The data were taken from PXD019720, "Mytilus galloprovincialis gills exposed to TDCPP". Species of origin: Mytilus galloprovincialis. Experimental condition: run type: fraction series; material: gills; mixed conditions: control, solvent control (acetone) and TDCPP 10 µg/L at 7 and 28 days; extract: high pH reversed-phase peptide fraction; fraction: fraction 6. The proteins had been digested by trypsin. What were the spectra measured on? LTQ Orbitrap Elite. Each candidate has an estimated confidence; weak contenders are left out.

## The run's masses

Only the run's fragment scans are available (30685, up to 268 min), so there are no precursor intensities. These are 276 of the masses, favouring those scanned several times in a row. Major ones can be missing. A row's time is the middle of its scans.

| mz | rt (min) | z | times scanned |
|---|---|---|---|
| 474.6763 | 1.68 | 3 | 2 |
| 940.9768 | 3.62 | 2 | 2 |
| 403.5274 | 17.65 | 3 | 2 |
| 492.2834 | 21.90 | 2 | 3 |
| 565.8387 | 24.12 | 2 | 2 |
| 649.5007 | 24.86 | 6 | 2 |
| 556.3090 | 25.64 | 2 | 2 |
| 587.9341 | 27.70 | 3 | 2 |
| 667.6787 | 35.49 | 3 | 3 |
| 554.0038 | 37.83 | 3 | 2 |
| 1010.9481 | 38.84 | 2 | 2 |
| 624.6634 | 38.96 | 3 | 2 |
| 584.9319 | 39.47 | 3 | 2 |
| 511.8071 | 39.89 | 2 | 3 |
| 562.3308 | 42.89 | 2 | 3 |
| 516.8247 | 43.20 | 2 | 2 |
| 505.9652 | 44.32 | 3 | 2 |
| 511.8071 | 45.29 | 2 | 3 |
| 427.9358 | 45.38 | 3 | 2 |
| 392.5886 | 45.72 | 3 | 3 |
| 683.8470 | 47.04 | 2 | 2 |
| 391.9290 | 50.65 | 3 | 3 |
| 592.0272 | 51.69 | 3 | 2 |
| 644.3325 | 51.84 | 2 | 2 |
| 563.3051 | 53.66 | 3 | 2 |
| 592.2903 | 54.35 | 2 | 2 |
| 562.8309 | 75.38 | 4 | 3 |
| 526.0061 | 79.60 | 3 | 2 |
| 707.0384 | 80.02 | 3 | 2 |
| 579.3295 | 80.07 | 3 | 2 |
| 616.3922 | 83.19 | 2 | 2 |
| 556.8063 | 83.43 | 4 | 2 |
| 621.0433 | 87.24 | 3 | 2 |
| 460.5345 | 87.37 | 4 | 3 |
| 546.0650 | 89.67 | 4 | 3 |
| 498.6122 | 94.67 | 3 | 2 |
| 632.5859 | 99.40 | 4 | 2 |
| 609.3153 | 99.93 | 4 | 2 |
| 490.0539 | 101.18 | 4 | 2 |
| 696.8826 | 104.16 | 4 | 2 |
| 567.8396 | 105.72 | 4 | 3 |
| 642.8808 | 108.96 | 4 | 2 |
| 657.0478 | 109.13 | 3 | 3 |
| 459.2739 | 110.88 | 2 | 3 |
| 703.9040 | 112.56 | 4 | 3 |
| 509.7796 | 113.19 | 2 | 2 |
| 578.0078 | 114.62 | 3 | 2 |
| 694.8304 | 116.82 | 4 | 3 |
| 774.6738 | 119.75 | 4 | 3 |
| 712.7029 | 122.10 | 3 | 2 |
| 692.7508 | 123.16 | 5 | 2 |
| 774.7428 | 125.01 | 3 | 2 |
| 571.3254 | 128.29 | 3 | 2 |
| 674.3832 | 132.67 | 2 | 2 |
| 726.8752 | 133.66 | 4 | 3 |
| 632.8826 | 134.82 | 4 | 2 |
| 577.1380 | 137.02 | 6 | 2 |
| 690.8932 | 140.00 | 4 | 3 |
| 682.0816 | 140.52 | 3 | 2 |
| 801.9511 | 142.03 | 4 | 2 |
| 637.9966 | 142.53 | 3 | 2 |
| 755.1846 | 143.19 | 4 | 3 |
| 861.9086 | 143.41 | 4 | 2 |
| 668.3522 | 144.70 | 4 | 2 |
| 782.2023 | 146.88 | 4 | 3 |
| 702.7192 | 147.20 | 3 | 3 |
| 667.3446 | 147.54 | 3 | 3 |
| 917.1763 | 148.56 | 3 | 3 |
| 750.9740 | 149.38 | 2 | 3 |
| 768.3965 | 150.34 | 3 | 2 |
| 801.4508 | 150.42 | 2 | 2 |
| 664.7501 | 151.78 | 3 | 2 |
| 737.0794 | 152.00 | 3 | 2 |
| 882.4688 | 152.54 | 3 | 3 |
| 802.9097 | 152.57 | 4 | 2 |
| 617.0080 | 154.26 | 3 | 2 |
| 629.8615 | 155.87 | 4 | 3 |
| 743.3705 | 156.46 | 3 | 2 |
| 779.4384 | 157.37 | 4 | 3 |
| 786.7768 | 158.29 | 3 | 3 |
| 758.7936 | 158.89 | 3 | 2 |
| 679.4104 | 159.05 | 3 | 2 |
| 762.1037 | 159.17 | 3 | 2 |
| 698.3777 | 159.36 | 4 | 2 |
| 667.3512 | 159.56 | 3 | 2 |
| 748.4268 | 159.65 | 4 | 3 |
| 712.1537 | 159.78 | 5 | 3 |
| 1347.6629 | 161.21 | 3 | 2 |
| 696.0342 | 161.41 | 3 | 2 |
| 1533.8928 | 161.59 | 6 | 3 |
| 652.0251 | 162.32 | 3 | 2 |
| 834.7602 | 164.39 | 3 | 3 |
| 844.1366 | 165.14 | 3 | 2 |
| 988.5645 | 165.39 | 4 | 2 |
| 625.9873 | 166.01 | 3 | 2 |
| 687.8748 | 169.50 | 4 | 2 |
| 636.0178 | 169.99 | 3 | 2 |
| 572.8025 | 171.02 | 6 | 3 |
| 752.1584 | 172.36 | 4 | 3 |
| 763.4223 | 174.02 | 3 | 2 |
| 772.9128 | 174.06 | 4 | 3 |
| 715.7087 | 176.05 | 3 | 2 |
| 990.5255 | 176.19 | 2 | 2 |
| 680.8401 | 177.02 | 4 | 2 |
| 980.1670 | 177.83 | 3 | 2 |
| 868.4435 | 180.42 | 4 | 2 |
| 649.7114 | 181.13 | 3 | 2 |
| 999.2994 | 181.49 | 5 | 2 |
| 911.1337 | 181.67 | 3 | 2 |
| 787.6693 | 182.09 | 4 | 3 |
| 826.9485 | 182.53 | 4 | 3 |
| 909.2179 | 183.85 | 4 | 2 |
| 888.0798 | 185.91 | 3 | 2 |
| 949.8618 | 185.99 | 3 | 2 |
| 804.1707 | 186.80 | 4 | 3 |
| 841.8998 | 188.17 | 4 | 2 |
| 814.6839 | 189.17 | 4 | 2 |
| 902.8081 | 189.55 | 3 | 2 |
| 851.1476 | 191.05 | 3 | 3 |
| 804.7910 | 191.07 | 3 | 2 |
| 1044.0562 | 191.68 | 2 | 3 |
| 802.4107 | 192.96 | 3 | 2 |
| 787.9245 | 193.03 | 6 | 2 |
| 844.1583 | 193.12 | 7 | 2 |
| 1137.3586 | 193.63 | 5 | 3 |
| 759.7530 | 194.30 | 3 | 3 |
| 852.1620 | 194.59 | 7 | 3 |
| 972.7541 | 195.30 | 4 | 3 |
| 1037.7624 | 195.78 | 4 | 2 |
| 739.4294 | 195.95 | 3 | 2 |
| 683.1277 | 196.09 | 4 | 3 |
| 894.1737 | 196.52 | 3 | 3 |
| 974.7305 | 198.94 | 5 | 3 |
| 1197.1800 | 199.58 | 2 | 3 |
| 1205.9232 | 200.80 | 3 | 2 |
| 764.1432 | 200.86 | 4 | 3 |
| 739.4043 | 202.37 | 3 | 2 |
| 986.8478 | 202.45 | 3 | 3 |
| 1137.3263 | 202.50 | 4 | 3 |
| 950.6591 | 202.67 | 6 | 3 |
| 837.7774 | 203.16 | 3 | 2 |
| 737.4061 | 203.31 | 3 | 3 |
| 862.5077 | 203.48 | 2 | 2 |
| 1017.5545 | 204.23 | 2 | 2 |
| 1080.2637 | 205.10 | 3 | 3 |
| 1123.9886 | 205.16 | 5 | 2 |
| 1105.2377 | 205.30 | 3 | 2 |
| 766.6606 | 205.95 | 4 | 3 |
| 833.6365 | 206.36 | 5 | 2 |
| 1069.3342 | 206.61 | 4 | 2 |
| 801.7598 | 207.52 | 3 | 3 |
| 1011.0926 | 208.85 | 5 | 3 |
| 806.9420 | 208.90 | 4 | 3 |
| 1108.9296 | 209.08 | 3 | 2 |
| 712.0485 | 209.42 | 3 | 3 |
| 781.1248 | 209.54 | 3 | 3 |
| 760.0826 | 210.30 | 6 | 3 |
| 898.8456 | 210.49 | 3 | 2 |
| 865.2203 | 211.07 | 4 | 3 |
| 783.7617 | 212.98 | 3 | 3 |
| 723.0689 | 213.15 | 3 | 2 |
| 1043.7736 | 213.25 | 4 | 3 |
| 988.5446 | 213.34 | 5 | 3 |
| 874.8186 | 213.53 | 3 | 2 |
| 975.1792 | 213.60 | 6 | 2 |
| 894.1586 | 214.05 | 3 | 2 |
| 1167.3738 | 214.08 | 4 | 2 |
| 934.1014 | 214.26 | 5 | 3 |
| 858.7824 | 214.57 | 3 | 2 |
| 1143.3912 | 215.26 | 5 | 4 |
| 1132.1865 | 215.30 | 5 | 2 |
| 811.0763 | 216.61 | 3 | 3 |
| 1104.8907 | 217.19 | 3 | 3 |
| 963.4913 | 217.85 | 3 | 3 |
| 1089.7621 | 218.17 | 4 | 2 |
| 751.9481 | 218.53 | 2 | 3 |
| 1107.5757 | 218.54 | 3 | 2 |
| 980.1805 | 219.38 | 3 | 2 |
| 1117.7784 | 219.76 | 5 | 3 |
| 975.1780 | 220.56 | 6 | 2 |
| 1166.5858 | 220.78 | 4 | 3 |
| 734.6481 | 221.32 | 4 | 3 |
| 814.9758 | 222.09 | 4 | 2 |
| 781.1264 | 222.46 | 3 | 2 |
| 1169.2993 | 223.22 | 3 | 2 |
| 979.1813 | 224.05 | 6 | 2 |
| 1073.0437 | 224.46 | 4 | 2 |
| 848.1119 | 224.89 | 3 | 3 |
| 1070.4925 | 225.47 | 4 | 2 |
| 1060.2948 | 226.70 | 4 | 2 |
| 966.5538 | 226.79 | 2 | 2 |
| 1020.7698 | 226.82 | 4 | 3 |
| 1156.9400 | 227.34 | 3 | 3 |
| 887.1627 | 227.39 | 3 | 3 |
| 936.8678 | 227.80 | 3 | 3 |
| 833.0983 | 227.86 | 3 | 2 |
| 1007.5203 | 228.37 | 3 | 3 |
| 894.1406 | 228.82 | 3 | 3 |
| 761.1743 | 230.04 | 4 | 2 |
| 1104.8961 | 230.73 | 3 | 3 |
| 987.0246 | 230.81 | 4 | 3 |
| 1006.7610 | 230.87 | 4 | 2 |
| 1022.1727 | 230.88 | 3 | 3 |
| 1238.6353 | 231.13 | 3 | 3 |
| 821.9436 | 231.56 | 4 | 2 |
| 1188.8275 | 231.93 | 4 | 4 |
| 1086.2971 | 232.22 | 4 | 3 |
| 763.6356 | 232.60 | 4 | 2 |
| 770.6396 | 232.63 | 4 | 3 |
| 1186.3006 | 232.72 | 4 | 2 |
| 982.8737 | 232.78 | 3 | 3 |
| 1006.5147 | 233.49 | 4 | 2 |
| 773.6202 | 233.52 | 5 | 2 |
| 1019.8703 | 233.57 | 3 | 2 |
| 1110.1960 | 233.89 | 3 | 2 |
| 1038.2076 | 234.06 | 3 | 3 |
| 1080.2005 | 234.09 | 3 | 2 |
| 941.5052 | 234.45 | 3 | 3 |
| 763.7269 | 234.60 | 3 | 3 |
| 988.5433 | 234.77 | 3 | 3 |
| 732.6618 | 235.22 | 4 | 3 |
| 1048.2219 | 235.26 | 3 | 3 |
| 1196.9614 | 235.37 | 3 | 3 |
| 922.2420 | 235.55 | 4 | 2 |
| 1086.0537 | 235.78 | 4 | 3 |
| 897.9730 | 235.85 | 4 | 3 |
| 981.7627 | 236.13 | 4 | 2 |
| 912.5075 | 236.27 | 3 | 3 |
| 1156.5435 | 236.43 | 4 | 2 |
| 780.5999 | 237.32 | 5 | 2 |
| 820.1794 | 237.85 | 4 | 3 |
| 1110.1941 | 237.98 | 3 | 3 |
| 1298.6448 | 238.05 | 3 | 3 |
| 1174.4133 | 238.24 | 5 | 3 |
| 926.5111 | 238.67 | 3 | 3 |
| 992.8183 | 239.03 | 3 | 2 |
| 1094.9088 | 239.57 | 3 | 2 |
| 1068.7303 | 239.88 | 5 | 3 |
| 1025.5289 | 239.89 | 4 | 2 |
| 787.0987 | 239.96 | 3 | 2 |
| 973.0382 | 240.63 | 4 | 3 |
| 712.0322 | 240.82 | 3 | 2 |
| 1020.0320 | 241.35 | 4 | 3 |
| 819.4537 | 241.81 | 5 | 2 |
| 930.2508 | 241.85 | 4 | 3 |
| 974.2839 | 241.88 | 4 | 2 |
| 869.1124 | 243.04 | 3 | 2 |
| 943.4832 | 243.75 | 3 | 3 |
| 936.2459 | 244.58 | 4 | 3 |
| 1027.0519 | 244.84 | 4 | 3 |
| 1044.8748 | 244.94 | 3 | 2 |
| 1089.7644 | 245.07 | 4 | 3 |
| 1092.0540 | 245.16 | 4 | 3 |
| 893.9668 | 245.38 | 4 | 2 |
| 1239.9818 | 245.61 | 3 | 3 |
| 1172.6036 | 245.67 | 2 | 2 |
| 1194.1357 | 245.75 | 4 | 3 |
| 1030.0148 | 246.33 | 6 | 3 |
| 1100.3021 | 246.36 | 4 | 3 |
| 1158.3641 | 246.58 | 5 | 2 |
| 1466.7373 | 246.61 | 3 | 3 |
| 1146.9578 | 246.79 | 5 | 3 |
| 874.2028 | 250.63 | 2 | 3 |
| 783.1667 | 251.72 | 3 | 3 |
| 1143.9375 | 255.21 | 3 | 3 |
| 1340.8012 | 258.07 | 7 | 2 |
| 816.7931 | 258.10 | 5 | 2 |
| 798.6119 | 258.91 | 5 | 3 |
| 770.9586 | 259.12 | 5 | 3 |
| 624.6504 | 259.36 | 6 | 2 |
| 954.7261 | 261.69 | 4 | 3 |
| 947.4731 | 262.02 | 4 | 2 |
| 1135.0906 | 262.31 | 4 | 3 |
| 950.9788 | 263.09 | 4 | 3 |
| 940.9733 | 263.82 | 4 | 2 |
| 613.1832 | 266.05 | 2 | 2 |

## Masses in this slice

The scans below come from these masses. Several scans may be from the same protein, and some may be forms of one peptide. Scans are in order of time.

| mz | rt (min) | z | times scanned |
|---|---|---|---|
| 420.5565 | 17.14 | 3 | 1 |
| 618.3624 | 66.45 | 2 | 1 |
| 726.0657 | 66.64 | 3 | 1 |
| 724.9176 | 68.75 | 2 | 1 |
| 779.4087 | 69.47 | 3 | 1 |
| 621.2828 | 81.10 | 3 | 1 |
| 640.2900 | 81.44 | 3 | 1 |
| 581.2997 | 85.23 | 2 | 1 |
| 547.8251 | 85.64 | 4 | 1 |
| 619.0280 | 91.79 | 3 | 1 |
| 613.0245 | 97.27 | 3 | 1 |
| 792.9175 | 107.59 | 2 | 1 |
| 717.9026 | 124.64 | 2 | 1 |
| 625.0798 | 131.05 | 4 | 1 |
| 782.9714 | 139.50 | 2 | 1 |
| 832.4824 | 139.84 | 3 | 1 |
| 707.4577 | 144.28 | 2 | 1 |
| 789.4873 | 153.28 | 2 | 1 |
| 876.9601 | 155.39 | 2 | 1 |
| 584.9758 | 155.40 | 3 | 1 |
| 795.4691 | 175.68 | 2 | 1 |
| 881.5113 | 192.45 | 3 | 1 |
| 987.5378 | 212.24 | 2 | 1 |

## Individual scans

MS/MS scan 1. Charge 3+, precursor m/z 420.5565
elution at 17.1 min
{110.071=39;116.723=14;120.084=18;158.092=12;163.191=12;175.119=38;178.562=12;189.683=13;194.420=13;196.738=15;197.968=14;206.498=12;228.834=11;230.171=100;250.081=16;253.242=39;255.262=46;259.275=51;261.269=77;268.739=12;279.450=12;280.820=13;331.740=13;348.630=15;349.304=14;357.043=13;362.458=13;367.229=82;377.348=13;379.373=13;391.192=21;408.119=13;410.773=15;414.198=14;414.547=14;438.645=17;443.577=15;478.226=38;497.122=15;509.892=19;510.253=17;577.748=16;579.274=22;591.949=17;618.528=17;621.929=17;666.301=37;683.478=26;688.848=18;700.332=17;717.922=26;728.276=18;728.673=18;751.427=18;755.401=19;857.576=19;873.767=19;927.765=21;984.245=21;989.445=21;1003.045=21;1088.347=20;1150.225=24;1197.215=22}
Rank 1: [TMT6plex]-HLNSTSSER
Est. probability: 0.95
Fragment assignments: 175.119 y1 | 391.192 y3 | 478.226 y4 | 579.274 y5 | 666.301 y6 | 367.229 b1 | 158.092 y1-NH3 | 110.071 immonium H | 230.171 whole tag

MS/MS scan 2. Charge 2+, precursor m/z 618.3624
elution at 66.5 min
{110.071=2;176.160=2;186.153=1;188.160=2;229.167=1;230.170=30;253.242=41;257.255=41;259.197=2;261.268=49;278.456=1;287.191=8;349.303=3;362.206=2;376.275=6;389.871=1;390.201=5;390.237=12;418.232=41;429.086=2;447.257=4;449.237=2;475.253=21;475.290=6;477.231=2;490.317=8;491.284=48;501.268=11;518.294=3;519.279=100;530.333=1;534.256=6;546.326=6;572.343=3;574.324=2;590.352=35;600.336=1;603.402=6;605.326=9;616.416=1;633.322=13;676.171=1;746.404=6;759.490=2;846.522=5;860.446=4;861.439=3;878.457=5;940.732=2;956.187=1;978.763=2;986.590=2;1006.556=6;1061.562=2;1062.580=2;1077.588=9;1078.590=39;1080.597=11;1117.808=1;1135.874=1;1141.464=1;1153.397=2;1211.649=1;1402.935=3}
Rank 1: [TMT6plex]-C[Carbamidomethyl]SGVINK[TMT6plex]
Est. probability: 0.90
Fragment assignments: 376.275 y1 | 490.317 y2 | 603.402 y3 | 759.490 y5 | 846.522 y6 | 390.201 b1 | 477.231 b2 | 534.256 b3 | 633.322 b4 | 746.404 b5 | 860.446 b6 | 362.206 a1 | 449.237 a2 | 605.326 a4 | 230.170 whole tag

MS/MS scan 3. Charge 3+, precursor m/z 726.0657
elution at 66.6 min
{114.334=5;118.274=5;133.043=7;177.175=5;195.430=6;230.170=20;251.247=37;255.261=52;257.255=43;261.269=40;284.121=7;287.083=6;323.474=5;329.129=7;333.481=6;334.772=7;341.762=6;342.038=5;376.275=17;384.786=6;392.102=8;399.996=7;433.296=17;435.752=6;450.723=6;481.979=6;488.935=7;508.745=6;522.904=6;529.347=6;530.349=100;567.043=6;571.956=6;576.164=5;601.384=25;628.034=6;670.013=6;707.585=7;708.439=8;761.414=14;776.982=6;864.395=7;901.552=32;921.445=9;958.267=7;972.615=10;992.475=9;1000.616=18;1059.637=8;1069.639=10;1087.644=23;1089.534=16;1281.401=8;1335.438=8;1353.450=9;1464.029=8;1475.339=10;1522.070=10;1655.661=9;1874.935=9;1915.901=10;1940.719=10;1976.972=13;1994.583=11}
Rank 1: [TMT6plex]-K[TMT6plex]GEQVSPAC[Carbamidomethyl]C[Carbamidomethyl]APGK[TMT6plex]
Est. probability: 0.99
Fragment assignments: 376.275 y1 | 433.296 y2 | 530.349 y3 | 601.384 y4 | 761.414 y5 | 921.445 y6 | 992.475 y7 | 1089.534 y8 | 901.552 b4 | 1000.616 b5 | 1087.644 b6 | 1069.639 b6-H2O | 972.615 a5 | 329.129 int(PAC[Carbamidomethyl]) | 392.102 int(AC[Carbamidomethyl]C[Carbamidomethyl]) | 133.043 immonium C(cam) | 230.170 whole tag

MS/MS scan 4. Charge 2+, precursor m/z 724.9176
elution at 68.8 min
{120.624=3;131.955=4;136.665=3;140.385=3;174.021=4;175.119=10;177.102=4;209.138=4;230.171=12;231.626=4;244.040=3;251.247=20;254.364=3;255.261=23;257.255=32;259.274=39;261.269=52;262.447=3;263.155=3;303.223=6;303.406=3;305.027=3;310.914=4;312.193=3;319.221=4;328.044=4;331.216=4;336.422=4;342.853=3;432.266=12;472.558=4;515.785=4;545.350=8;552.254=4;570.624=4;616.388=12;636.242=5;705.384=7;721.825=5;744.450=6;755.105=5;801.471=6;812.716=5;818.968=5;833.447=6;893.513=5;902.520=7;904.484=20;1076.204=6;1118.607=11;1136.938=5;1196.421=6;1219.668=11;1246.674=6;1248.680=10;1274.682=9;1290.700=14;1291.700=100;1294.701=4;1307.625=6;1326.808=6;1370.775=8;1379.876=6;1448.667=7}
Rank 1: [TMT6plex]-TTLC[Carbamidomethyl]RDPK[TMT6plex]
Est. probability: 0.25
Fragment assignments: 744.450 y4 | 904.484 y5 | 1118.607 y7 | 331.216 b1 | 432.266 b2 | 545.350 b3 | 705.384 b4 | 303.223 a1 | 230.171 whole tag

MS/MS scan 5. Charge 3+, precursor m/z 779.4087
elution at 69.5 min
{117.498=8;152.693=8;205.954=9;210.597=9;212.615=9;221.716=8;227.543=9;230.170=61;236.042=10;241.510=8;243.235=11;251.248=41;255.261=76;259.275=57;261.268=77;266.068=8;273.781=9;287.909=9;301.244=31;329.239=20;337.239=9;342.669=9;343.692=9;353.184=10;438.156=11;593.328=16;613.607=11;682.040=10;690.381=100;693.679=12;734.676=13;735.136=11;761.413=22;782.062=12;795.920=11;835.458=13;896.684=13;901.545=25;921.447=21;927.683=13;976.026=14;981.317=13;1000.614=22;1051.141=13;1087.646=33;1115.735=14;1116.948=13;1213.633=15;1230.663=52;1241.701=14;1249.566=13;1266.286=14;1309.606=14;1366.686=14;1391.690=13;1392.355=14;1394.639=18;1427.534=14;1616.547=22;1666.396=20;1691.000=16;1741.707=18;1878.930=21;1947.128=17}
Relative to scan 3, the neutral mass is about 160.03 Da heavier. Shared peaks include scan 3's b4, b5 and b6. Shifted by that mass: that scan's y2 to 593.328 (y3 here), y3 to 690.381 (y4 here), y4 to 761.413 (y5 here), y5 to 921.447 (y6 here), y8 to 1249.566 (y9 here).
Rank 1: [TMT6plex]-K[TMT6plex]GEQVSPAC[Carbamidomethyl]C[Carbamidomethyl]APGK[TMT6plex]C[Carbamidomethyl]
Est. probability: 0.99
Fragment assignments: 593.328 y3 | 690.381 y4 | 761.413 y5 | 921.447 y6 | 1249.566 y9 | 901.545 b4 | 1000.614 b5 | 1087.646 b6 | 230.170 whole tag

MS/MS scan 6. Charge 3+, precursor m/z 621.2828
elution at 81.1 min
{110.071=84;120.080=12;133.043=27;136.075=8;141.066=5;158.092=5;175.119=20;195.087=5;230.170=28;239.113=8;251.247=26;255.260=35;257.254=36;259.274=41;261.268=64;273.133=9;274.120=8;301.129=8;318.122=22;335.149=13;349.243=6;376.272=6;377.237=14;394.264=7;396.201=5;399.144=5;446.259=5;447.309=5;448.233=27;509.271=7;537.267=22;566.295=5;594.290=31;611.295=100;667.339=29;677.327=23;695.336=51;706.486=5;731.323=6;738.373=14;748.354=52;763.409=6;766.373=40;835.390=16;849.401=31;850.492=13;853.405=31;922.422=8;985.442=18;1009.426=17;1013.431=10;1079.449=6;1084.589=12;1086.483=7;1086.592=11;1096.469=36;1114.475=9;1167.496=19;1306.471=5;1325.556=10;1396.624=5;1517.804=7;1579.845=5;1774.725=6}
Rank 1: [TMT6plex]-FC[Carbamidomethyl]GTASC[Carbamidomethyl]THYLC[Carbamidomethyl]R
Est. probability: 0.99
Fragment assignments: 175.119 y1 | 335.149 y2 | 448.233 y3 | 611.295 y4 | 748.354 y5 | 849.401 y6 | 1009.426 y7 | 1096.469 y8 | 1167.496 y9 | 377.237 b1 | 537.267 b2 | 594.290 b3 | 695.336 b4 | 766.373 b5 | 853.405 b6 | 1013.431 b7 | 1114.475 b8 | 158.092 y1-NH3 | 318.122 y2-NH3 | 731.323 y5-NH3 | 677.327 b4-H2O | 835.390 b6-H2O | 349.243 a1 | 509.271 a2 | 566.295 a3 | 667.339 a4 | 738.373 a5 | 985.442 a7 | 1086.483 a8 | 239.113 int(TH) | 273.133 int(HY-CO) | 274.120 int(LC[Carbamidomethyl]) | 301.129 int(HY) | 399.144 int(C[Carbamidomethyl]TH) | 110.071 immonium H | 120.080 immonium F | 133.043 immonium C(cam) | 136.075 immonium Y | 230.170 whole tag

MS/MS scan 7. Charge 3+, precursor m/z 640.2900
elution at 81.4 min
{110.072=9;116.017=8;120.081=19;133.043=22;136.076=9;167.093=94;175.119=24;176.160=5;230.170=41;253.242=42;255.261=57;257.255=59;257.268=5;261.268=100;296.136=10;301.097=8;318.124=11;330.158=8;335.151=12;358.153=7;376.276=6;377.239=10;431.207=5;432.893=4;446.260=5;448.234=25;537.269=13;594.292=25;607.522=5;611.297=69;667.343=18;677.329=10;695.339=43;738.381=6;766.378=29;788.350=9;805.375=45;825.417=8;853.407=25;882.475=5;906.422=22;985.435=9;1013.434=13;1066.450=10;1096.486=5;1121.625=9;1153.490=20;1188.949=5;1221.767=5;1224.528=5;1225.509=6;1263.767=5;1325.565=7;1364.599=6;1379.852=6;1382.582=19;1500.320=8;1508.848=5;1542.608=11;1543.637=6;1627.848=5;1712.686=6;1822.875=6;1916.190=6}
Against scan 6, the neutral mass is about 57.02 Da heavier. The peaks in common include scan 6's b4, b5, b6, b7, y1, y2, y3 and y4. Shifted by that mass: that scan's y5 to 805.375, y6 to 906.422, y7 to 1066.450, y8 to 1153.490, y9 to 1224.528.
Rank 1: [TMT6plex]-FC[Carbamidomethyl]GTASC[Carbamidomethyl]TH[Carbamidomethyl]YLC[Carbamidomethyl]R
Est. probability: 0.90
Fragment assignments: 175.119 y1 | 335.151 y2 | 448.234 y3 | 611.297 y4 | 805.375 y5 | 906.422 y6 | 1066.450 y7 | 1153.490 y8 | 1224.528 y9 | 1325.565 y10 | 1382.582 y11 | 1542.608 y12 | 377.239 b1 | 537.269 b2 | 594.292 b3 | 695.339 b4 | 766.378 b5 | 853.407 b6 | 1013.434 b7 | 318.124 y2-NH3 | 431.207 y3-NH3 | 788.350 y5-NH3 | 1364.599 y11-H2O | 677.329 b4-H2O | 1096.486 b8-H2O | 667.343 a4 | 738.381 a5 | 825.417 a6 | 296.136 int(TH[Carbamidomethyl]) | 330.158 int(H[Carbamidomethyl]Y-CO) | 358.153 int(H[Carbamidomethyl]Y) | 110.072 immonium H | 120.081 immonium F | 133.043 immonium C(cam) | 136.076 immonium Y | 230.170 whole tag

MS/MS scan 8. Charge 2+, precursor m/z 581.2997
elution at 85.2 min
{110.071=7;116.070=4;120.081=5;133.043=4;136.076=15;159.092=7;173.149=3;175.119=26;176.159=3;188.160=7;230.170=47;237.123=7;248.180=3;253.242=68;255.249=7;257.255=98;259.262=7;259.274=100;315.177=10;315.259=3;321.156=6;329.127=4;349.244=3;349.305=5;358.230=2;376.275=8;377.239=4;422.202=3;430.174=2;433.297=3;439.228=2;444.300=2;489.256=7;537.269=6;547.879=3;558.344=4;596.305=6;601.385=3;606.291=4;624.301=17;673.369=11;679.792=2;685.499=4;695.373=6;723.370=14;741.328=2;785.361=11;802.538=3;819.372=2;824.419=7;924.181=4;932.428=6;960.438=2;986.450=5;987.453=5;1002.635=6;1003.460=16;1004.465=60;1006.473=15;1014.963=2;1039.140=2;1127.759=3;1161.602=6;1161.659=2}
Rank 1: [TMT6plex]-FC[Carbamidomethyl]SVTYR
Est. probability: 0.99
Fragment assignments: 175.119 y1 | 439.228 y3 | 785.361 y6 | 377.239 b1 | 537.269 b2 | 624.301 b3 | 723.370 b4 | 824.419 b5 | 321.156 y2-NH3 | 422.202 y3-NH3 | 606.291 b3-H2O | 349.244 a1 | 596.305 a3 | 695.373 a4 | 120.081 immonium F | 133.043 immonium C(cam) | 136.076 immonium Y | 230.170 whole tag

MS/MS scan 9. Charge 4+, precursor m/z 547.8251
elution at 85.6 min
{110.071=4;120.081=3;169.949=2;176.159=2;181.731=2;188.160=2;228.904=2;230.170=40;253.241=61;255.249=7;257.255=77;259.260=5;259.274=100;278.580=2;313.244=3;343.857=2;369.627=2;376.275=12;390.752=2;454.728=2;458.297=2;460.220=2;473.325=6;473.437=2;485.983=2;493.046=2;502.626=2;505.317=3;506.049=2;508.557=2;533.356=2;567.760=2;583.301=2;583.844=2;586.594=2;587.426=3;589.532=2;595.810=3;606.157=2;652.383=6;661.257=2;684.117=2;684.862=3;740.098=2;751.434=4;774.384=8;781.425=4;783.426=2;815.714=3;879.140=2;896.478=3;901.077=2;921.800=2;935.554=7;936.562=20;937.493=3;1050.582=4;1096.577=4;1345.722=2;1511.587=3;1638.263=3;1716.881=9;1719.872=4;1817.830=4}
Rank 1: [TMT6plex]-K[TMT6plex]FNSDK[TMT6plex]EFEK[TMT6plex]
Est. probability: 0.90
Fragment assignments: 376.275 y1 | 505.317 y2 | 652.383 y3 | 781.425 y4 | 587.426 b1 | 935.554 b4 | 1050.582 b5 | 120.081 immonium F | 230.170 whole tag

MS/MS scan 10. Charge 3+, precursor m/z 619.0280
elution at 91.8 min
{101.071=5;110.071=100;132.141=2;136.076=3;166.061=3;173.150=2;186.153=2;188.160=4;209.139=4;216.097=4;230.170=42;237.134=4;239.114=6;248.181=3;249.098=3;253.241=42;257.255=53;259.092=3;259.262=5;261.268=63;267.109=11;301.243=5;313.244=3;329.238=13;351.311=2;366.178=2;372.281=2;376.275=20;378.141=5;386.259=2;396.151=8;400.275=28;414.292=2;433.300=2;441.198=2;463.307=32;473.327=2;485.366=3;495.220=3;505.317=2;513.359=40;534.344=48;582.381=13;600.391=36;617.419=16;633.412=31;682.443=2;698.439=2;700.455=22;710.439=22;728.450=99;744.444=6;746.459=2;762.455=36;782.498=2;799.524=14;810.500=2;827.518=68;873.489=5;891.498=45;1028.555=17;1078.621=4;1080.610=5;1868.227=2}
Rank 1: [TMT6plex]-VAISQVHEEVASK[TMT6plex]
Est. probability: 0.99
Fragment assignments: 376.275 y1 | 463.307 y2 | 534.344 y3 | 633.412 y4 | 762.455 y5 | 891.498 y6 | 1028.555 y7 | 329.238 b1 | 400.275 b2 | 513.359 b3 | 600.391 b4 | 728.450 b5 | 827.518 b6 | 744.444 y5-H2O | 873.489 y6-H2O | 582.381 b4-H2O | 710.439 b5-H2O | 810.500 b6-NH3 | 301.243 a1 | 372.281 a2 | 485.366 a3 | 700.455 a5 | 799.524 a6 | 209.139 int(VH-CO) | 216.097 int(SQ) | 237.134 int(VH) | 239.114 int(HE-CO) | 249.098 int(HE-H2O) | 259.092 int(EE) | 267.109 int(HE) | 366.178 int(VHE) | 378.141 int(HEE-H2O) | 396.151 int(HEE) | 495.220 int(VHEE) | 101.071 immonium Q | 110.071 immonium H | 230.170 whole tag

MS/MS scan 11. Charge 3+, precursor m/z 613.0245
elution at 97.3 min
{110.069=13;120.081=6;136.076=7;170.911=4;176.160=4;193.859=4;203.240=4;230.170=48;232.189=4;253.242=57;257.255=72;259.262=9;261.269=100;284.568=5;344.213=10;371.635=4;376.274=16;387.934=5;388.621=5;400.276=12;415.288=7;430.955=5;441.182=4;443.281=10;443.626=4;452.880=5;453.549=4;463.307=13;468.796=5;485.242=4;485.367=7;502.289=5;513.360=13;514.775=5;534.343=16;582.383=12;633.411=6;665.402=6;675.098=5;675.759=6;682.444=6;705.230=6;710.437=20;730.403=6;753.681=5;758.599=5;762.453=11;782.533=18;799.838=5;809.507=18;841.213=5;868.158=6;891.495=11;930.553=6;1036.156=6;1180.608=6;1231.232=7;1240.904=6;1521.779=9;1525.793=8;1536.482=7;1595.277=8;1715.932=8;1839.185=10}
Compared with scan 10, this peptide measures about 18.01 Da lighter. The peaks in common include scan 10's b2, b3, y1, y2, y3, y4, y5 and y6. Moved by the same mass: scan 10's b4 to 582.383, b5 to 710.437, b6 to 809.507.
Rank 1: [TMT6plex]-VAIS[Dehydrated]QVHEEVASK[TMT6plex]
Est. probability: 0.90
Fragment assignments: 376.274 y1 | 463.307 y2 | 534.343 y3 | 633.411 y4 | 762.453 y5 | 891.495 y6 | 400.276 b2 | 513.360 b3 | 582.383 b4 | 710.437 b5 | 809.507 b6 | 485.367 a3 | 682.444 a5 | 110.069 immonium H | 230.170 whole tag

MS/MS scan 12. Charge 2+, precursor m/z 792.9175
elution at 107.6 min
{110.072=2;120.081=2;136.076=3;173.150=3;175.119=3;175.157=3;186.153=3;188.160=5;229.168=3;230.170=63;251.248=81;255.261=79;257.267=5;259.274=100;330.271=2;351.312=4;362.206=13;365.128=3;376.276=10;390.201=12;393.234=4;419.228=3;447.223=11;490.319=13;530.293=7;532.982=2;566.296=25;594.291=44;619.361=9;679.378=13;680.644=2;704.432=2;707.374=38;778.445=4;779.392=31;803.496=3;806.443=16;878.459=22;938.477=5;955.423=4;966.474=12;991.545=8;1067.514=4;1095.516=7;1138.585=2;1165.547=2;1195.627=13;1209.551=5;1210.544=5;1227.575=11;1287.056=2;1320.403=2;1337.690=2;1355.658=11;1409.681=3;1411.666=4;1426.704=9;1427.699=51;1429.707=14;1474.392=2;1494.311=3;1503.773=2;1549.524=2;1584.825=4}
Rank 1: [TMT6plex]-C[Carbamidomethyl]GFIVC[Carbamidomethyl]ENK[TMT6plex]
Est. probability: 0.99
Fragment assignments: 376.276 y1 | 490.319 y2 | 619.361 y3 | 779.392 y4 | 878.459 y5 | 991.545 y6 | 1195.627 y8 | 390.201 b1 | 447.223 b2 | 594.291 b3 | 707.374 b4 | 806.443 b5 | 966.474 b6 | 1095.516 b7 | 1209.551 b8 | 362.206 a1 | 419.228 a2 | 566.296 a3 | 679.378 a4 | 778.445 a5 | 938.477 a6 | 1584.825 prec | 120.081 immonium F | 230.170 whole tag | 1210.544 b8 isotope

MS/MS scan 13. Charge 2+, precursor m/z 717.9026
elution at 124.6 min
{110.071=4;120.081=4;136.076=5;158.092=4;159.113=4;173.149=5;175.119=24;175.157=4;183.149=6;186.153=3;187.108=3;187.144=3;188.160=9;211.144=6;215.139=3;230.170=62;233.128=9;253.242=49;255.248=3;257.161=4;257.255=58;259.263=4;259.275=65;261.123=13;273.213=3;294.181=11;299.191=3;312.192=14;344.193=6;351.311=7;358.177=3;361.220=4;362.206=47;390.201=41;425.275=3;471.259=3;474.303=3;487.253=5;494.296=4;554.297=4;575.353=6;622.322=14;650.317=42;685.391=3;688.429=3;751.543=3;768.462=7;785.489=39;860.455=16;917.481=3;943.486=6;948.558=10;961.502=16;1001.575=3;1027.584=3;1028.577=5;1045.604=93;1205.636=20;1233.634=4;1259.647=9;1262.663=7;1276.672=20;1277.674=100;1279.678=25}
Rank 1: [TMT6plex]-C[Carbamidomethyl]PYPLTISVR
Est. probability: 0.99
Fragment assignments: 175.119 y1 | 361.220 y3 | 474.303 y4 | 575.353 y5 | 688.429 y6 | 785.489 y7 | 948.558 y8 | 1045.604 y9 | 390.201 b1 | 487.253 b2 | 650.317 b3 | 860.455 b5 | 961.502 b6 | 158.092 y1-NH3 | 257.161 y2-NH3 | 344.193 y3-NH3 | 768.462 y7-NH3 | 1028.577 y9-NH3 | 943.486 b6-H2O | 362.206 a1 | 622.322 a3 | 159.113 int(SV-CO) | 183.149 int(PL-CO) | 187.108 int(SV) | 187.144 int(LT-CO) | 211.144 int(PL) | 215.139 int(LT) | 233.128 int(PY-CO) | 261.123 int(PY) | 294.181 int(PLT-H2O) | 312.192 int(PLT) | 358.177 int(PYP) | 425.275 int(PLTI) | 471.259 int(PYPL) | 685.391 int(PYPLTI) | 136.076 immonium Y | 230.170 whole tag

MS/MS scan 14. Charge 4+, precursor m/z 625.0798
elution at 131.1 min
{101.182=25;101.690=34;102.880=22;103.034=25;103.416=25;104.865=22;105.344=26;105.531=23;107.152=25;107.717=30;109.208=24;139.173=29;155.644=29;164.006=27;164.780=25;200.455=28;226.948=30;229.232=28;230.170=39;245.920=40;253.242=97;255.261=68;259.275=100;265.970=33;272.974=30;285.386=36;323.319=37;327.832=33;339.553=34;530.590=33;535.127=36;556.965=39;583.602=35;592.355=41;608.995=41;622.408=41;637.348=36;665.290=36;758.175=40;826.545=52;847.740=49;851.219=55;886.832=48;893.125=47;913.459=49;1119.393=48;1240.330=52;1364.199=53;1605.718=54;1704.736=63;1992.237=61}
Rank 1: not identified

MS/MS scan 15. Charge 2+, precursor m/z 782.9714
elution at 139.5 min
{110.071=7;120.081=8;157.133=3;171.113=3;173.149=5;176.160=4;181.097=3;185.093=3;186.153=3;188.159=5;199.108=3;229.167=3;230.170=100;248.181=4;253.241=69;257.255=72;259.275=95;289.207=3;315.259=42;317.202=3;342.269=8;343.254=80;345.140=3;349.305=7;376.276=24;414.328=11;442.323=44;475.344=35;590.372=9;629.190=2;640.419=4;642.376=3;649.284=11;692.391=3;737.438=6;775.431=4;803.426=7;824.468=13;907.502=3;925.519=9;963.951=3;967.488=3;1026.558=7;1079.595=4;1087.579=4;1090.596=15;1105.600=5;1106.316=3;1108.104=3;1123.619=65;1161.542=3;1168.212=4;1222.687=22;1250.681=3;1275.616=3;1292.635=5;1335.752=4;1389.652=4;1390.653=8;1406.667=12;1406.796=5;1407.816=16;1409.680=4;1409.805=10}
Rank 1: [TMT6plex]-IVPTTSFDVK[TMT6plex]
Est. probability: 0.99
Fragment assignments: 376.276 y1 | 475.344 y2 | 590.372 y3 | 737.438 y4 | 824.468 y5 | 925.519 y6 | 1026.558 y7 | 1123.619 y8 | 1222.687 y9 | 343.254 b1 | 442.323 b2 | 640.419 b4 | 1090.596 b8 | 907.502 y6-H2O | 1105.600 y8-H2O | 315.259 a1 | 414.328 a2 | 171.113 int(PT-CO) | 181.097 int(PT-H2O) | 199.108 int(PT) | 649.284 int(PTTSFD) | 120.081 immonium F | 230.170 whole tag

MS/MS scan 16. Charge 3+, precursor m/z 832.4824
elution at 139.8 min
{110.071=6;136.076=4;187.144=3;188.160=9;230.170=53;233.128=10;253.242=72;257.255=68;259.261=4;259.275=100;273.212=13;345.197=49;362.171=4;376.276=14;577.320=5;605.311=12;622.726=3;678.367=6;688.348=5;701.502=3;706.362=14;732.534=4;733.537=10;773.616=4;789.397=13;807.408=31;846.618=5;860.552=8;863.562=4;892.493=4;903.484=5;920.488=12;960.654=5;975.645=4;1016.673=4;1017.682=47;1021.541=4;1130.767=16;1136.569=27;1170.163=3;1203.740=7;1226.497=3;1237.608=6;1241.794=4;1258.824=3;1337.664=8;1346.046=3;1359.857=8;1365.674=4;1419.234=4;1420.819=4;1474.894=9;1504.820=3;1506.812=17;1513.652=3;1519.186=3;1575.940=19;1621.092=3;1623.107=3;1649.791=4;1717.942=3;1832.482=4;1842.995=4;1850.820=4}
Rank 1: [TMT6plex]-DPYTTLTDTQIGNLK[TMT6plex]K[TMT6plex]
Est. probability: 0.99
Fragment assignments: 376.276 y1 | 733.537 y2 | 846.618 y3 | 960.654 y4 | 1017.682 y5 | 1130.767 y6 | 1258.824 y7 | 1359.857 y8 | 1474.894 y9 | 1575.940 y10 | 345.197 b1 | 605.311 b3 | 706.362 b4 | 807.408 b5 | 920.488 b6 | 1021.541 b7 | 1136.569 b8 | 1237.608 b9 | 1365.674 b10 | 1241.794 y7-NH3 | 688.348 b4-H2O | 789.397 b5-H2O | 577.320 a3 | 678.367 a4 | 892.493 a6 | 362.171 int(PYT) | 136.076 immonium Y | 230.170 whole tag

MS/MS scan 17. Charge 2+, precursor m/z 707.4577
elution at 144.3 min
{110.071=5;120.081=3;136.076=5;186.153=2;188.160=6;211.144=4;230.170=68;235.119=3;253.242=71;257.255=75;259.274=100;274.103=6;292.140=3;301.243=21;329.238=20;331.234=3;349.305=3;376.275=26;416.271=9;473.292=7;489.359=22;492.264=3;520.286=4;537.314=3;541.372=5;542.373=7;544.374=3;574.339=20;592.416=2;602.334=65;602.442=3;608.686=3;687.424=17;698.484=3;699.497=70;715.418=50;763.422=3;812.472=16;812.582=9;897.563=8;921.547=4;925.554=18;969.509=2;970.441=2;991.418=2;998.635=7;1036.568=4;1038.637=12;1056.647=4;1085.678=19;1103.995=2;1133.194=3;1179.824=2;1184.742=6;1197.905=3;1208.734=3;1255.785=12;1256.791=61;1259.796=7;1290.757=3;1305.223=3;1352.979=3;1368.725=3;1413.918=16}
Rank 1: [TMT6plex]-VSGELPLLK[TMT6plex]
Est. probability: 0.99
Fragment assignments: 376.275 y1 | 489.359 y2 | 602.442 y3 | 699.497 y4 | 812.582 y5 | 998.635 y7 | 1085.678 y8 | 329.238 b1 | 416.271 b2 | 473.292 b3 | 602.334 b4 | 715.418 b5 | 812.472 b6 | 925.554 b7 | 1038.637 b8 | 301.243 a1 | 574.339 a4 | 687.424 a5 | 897.563 a7 | 274.103 int(SGE) | 230.170 whole tag

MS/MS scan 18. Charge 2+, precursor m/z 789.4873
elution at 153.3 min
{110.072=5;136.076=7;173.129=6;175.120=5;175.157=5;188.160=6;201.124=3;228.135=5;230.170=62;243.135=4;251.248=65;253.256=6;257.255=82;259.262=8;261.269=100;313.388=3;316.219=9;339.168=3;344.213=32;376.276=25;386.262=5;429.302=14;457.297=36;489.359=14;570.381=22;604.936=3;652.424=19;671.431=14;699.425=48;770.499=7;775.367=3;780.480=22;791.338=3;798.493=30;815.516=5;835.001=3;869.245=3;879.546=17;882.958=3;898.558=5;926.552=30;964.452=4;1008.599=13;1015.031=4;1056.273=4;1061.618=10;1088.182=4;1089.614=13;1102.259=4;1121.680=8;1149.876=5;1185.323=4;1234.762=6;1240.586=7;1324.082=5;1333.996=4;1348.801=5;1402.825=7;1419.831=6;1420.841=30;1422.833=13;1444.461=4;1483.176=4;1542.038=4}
Rank 1: [TMT6plex]-NLLEVQYLK[TMT6plex]
Est. probability: 0.99
Fragment assignments: 376.276 y1 | 489.359 y2 | 652.424 y3 | 780.480 y4 | 879.546 y5 | 1008.599 y6 | 1121.680 y7 | 1234.762 y8 | 344.213 b1 | 457.297 b2 | 570.381 b3 | 699.425 b4 | 798.493 b5 | 926.552 b6 | 1089.614 b7 | 316.219 a1 | 429.302 a2 | 671.431 a4 | 770.499 a5 | 898.558 a6 | 1061.618 a7 | 136.076 immonium Y | 230.170 whole tag

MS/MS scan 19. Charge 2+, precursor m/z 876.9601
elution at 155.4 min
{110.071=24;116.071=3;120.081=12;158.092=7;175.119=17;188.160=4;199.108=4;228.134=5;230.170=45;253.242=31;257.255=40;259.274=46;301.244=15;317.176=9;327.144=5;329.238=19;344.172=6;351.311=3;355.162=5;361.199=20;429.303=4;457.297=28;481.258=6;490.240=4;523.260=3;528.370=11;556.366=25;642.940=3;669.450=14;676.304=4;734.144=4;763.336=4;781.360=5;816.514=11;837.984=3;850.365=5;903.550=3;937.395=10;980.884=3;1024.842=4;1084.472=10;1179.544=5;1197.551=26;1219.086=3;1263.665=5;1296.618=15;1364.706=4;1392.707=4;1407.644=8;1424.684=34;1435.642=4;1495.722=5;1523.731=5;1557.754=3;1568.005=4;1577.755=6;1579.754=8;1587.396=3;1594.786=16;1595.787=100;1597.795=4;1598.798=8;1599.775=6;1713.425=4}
Rank 1: [TMT6plex]-VQVLFSSSGEEWR
Est. probability: 0.99
Fragment assignments: 175.119 y1 | 361.199 y2 | 490.240 y3 | 676.304 y5 | 763.336 y6 | 850.365 y7 | 937.395 y8 | 1084.472 y9 | 1197.551 y10 | 1296.618 y11 | 1424.684 y12 | 329.238 b1 | 457.297 b2 | 556.366 b3 | 669.450 b4 | 816.514 b5 | 903.550 b6 | 1263.665 b10 | 1392.707 b11 | 158.092 y1-NH3 | 344.172 y2-NH3 | 1179.544 y10-H2O | 1407.644 y12-NH3 | 301.244 a1 | 429.303 a2 | 528.370 a3 | 228.134 int(QV) | 120.081 immonium F | 230.170 whole tag

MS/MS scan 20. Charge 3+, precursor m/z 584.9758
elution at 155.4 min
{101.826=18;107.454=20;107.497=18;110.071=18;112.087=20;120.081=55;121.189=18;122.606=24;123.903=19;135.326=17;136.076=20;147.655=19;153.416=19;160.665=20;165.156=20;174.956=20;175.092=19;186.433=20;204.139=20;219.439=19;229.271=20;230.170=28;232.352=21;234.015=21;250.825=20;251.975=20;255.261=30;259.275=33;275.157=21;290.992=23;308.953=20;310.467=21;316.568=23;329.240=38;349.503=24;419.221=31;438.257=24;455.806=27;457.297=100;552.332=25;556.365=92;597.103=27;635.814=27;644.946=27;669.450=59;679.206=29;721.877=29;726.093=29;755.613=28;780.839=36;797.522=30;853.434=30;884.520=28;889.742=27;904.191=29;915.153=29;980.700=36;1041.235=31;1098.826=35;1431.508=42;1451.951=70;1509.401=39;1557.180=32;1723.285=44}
The same neutral mass as scan 19, in a different charge state and at about the same time. The peaks in common include that scan's b1, b2, b3 and b4.
Rank 1: [TMT6plex]-VQVLFSSSGEEWR
Est. probability: 0.85
Fragment assignments: 329.240 b1 | 457.297 b2 | 556.365 b3 | 669.450 b4 | 112.087 immonium R-NH3 | 120.081 immonium F | 230.170 whole tag

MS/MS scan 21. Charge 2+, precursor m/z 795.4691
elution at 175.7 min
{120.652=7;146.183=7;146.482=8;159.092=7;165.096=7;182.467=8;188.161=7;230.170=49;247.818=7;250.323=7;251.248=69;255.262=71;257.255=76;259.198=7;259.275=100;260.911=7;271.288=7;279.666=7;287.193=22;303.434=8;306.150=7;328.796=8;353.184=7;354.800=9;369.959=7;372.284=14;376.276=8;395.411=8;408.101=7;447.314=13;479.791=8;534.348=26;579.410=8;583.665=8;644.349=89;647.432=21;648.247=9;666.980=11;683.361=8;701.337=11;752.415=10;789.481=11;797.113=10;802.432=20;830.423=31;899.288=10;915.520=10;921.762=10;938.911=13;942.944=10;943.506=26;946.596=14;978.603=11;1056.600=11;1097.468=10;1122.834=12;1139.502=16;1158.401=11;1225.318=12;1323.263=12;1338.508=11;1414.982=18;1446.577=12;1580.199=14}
Rank 1: [TMT6plex]-GIEDWIISAK[TMT6plex]
Est. probability: 0.99
Fragment assignments: 376.276 y1 | 447.314 y2 | 534.348 y3 | 647.432 y4 | 946.596 y6 | 287.193 b1 | 644.349 b4 | 830.423 b5 | 943.506 b6 | 1056.600 b7 | 259.198 a1 | 372.284 a2 | 802.432 a5 | 915.520 a6 | 159.092 immonium W | 230.170 whole tag

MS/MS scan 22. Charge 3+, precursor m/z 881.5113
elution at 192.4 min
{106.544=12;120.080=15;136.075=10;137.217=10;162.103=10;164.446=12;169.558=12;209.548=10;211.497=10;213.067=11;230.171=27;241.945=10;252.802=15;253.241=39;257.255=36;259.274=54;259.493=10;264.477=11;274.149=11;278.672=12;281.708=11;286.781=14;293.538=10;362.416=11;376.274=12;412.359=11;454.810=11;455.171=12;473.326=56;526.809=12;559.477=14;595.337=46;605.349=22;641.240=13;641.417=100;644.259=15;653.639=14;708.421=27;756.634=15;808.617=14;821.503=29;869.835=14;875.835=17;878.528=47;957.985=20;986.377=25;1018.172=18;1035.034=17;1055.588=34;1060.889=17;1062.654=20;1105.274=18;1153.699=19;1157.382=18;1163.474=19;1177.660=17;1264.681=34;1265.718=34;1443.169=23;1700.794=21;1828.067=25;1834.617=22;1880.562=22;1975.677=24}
Rank 1: [TMT6plex]-LHDLIGLADSIPLPESTPAPK[TMT6plex]
Est. probability: 0.99
Fragment assignments: 376.274 y1 | 473.326 y2 | 641.417 y4 | 1055.588 y8 | 1265.718 y10 | 595.337 b3 | 708.421 b4 | 821.503 b5 | 878.528 b6 | 1062.654 b8 | 1177.660 b9 | 875.835 prec-NH3^3 | 230.171 whole tag

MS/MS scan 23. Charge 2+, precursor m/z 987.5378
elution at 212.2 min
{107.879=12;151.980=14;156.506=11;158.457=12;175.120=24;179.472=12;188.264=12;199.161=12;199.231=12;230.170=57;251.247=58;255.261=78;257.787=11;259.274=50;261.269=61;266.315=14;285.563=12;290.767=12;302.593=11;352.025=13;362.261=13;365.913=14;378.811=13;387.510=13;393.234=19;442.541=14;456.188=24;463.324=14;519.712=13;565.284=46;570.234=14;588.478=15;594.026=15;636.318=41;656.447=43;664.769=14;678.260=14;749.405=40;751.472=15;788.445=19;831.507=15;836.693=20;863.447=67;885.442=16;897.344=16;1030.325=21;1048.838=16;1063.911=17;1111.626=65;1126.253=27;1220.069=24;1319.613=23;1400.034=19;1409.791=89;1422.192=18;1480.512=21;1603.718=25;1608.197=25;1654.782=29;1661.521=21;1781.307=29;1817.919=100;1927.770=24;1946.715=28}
Rank 1: [TMT6plex]-YGDALNPWGDIIAIAR
Est. probability: 0.90
Fragment assignments: 175.120 y1 | 656.447 y6 | 1111.626 y10 | 1409.791 y13 | 393.234 b1 | 565.284 b3 | 636.318 b4 | 749.405 b5 | 863.447 b6 | 456.188 int(PWGD) | 230.170 whole tag

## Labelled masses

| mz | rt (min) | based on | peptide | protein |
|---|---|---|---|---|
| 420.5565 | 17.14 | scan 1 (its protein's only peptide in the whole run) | [TMT6plex]-HLNSTSSER | ATP-binding cassette, subfamily D (ALD), member 3 (A0A8B6FRN5) (rests on one peptide) |
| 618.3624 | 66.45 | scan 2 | [TMT6plex]-C[Carbamidomethyl]SGVINK[TMT6plex] | Uncharacterized protein (A0A8B6FV73) |
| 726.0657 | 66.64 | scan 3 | [TMT6plex]-K[TMT6plex]GEQVSPAC[Carbamidomethyl]C[Carbamidomethyl]APGK[TMT6plex] | Arsenite methyltransferase (A0A8B6F131) |
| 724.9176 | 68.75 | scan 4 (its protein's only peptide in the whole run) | [TMT6plex]-TTLC[Carbamidomethyl]RDPK[TMT6plex] (only a guess) | BTB domain-containing protein (A0A8B6F4H0), if the peptide is right (rests on one peptide) |
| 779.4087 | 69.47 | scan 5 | [TMT6plex]-K[TMT6plex]GEQVSPAC[Carbamidomethyl]C[Carbamidomethyl]APGK[TMT6plex]C[Carbamidomethyl] | Arsenite methyltransferase (A0A8B6F131) |
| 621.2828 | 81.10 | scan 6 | [TMT6plex]-FC[Carbamidomethyl]GTASC[Carbamidomethyl]THYLC[Carbamidomethyl]R | Myticin A protein (A0A8B6EGG6) |
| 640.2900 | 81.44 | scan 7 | [TMT6plex]-FC[Carbamidomethyl]GTASC[Carbamidomethyl]TH[Carbamidomethyl]YLC[Carbamidomethyl]R | Myticin A protein (A0A8B6EGG6) |
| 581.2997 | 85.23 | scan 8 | [TMT6plex]-FC[Carbamidomethyl]SVTYR | Arsenite methyltransferase (A0A8B6F131) |
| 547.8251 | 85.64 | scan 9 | [TMT6plex]-K[TMT6plex]FNSDK[TMT6plex]EFEK[TMT6plex] | Alpha/beta hydrolase fold-3 domain-containing protein (A0A8B6FEK5) |
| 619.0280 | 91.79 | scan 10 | [TMT6plex]-VAISQVHEEVASK[TMT6plex] | Arsenite methyltransferase (A0A8B6F131) |
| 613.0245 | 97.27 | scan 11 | [TMT6plex]-VAIS[Dehydrated]QVHEEVASK[TMT6plex] | Arsenite methyltransferase (A0A8B6F131) |
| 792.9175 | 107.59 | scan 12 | [TMT6plex]-C[Carbamidomethyl]GFIVC[Carbamidomethyl]ENK[TMT6plex] | SUEL-type lectin domain-containing protein (A0A8B6CG91) |
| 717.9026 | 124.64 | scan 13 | [TMT6plex]-C[Carbamidomethyl]PYPLTISVR | SUEL-type lectin domain-containing protein (A0A8B6CG91) |
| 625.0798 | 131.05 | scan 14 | unknown | - |
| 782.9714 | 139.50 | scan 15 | [TMT6plex]-IVPTTSFDVK[TMT6plex] | phosphatidylinositol-3,4,5-trisphosphate 5-phosphatase (A0A8B6HDW2) |
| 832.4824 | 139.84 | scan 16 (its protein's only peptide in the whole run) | [TMT6plex]-DPYTTLTDTQIGNLK[TMT6plex]K[TMT6plex] | Uncharacterized protein (A0A8B6BW23) (rests on one peptide) |
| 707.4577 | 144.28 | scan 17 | [TMT6plex]-VSGELPLLK[TMT6plex] | Vacuolar protein sorting-associated protein 13A/C (A0A8B6GML2) |
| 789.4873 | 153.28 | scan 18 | [TMT6plex]-NLLEVQYLK[TMT6plex] | Vacuolar protein sorting-associated protein 13A/C (A0A8B6GML2) |
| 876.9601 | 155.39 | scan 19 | [TMT6plex]-VQVLFSSSGEEWR | Vacuolar protein sorting-associated protein 13A/C (A0A8B6GML2) |
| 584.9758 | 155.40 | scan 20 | [TMT6plex]-VQVLFSSSGEEWR | Vacuolar protein sorting-associated protein 13A/C (A0A8B6GML2) |
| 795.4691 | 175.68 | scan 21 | [TMT6plex]-GIEDWIISAK[TMT6plex] | Uncharacterized protein (A0A8B6F4R0) |
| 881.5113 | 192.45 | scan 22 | [TMT6plex]-LHDLIGLADSIPLPESTPAPK[TMT6plex] | Vacuolar protein sorting-associated protein 13A/C (A0A8B6GML2) |
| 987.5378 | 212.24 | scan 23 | [TMT6plex]-YGDALNPWGDIIAIAR | Uncharacterized protein (A0A8B6F4R0) |

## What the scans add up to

- Scans 3, 5, 8, 10 and 11: 4 peptides of Arsenite methyltransferase (MGAL_10B025177, A0A8B6F131). These scans cover residues 46-58, 253-259 and 350-364 of its 364 residues.
- Scans 12 and 13: 2 peptides of SUEL-type lectin domain-containing protein (MGAL_10B065918, A0A8B6CG91). These scans cover residues 22-30 and 36-45 of its 125 residues.
- Scans 17, 18, 19, 20 and 22: 4 peptides of Vacuolar protein sorting-associated protein 13A/C (MGAL_10B070249, A0A8B6GML2). These scans cover residues 728-740, 778-786, 794-814 and 956-964 of its 2456 residues.
- Scans 21 and 23: 2 peptides of Uncharacterized protein (MGAL_10B044415, A0A8B6F4R0). These scans cover residues 159-168 and 273-288 of its 349 residues.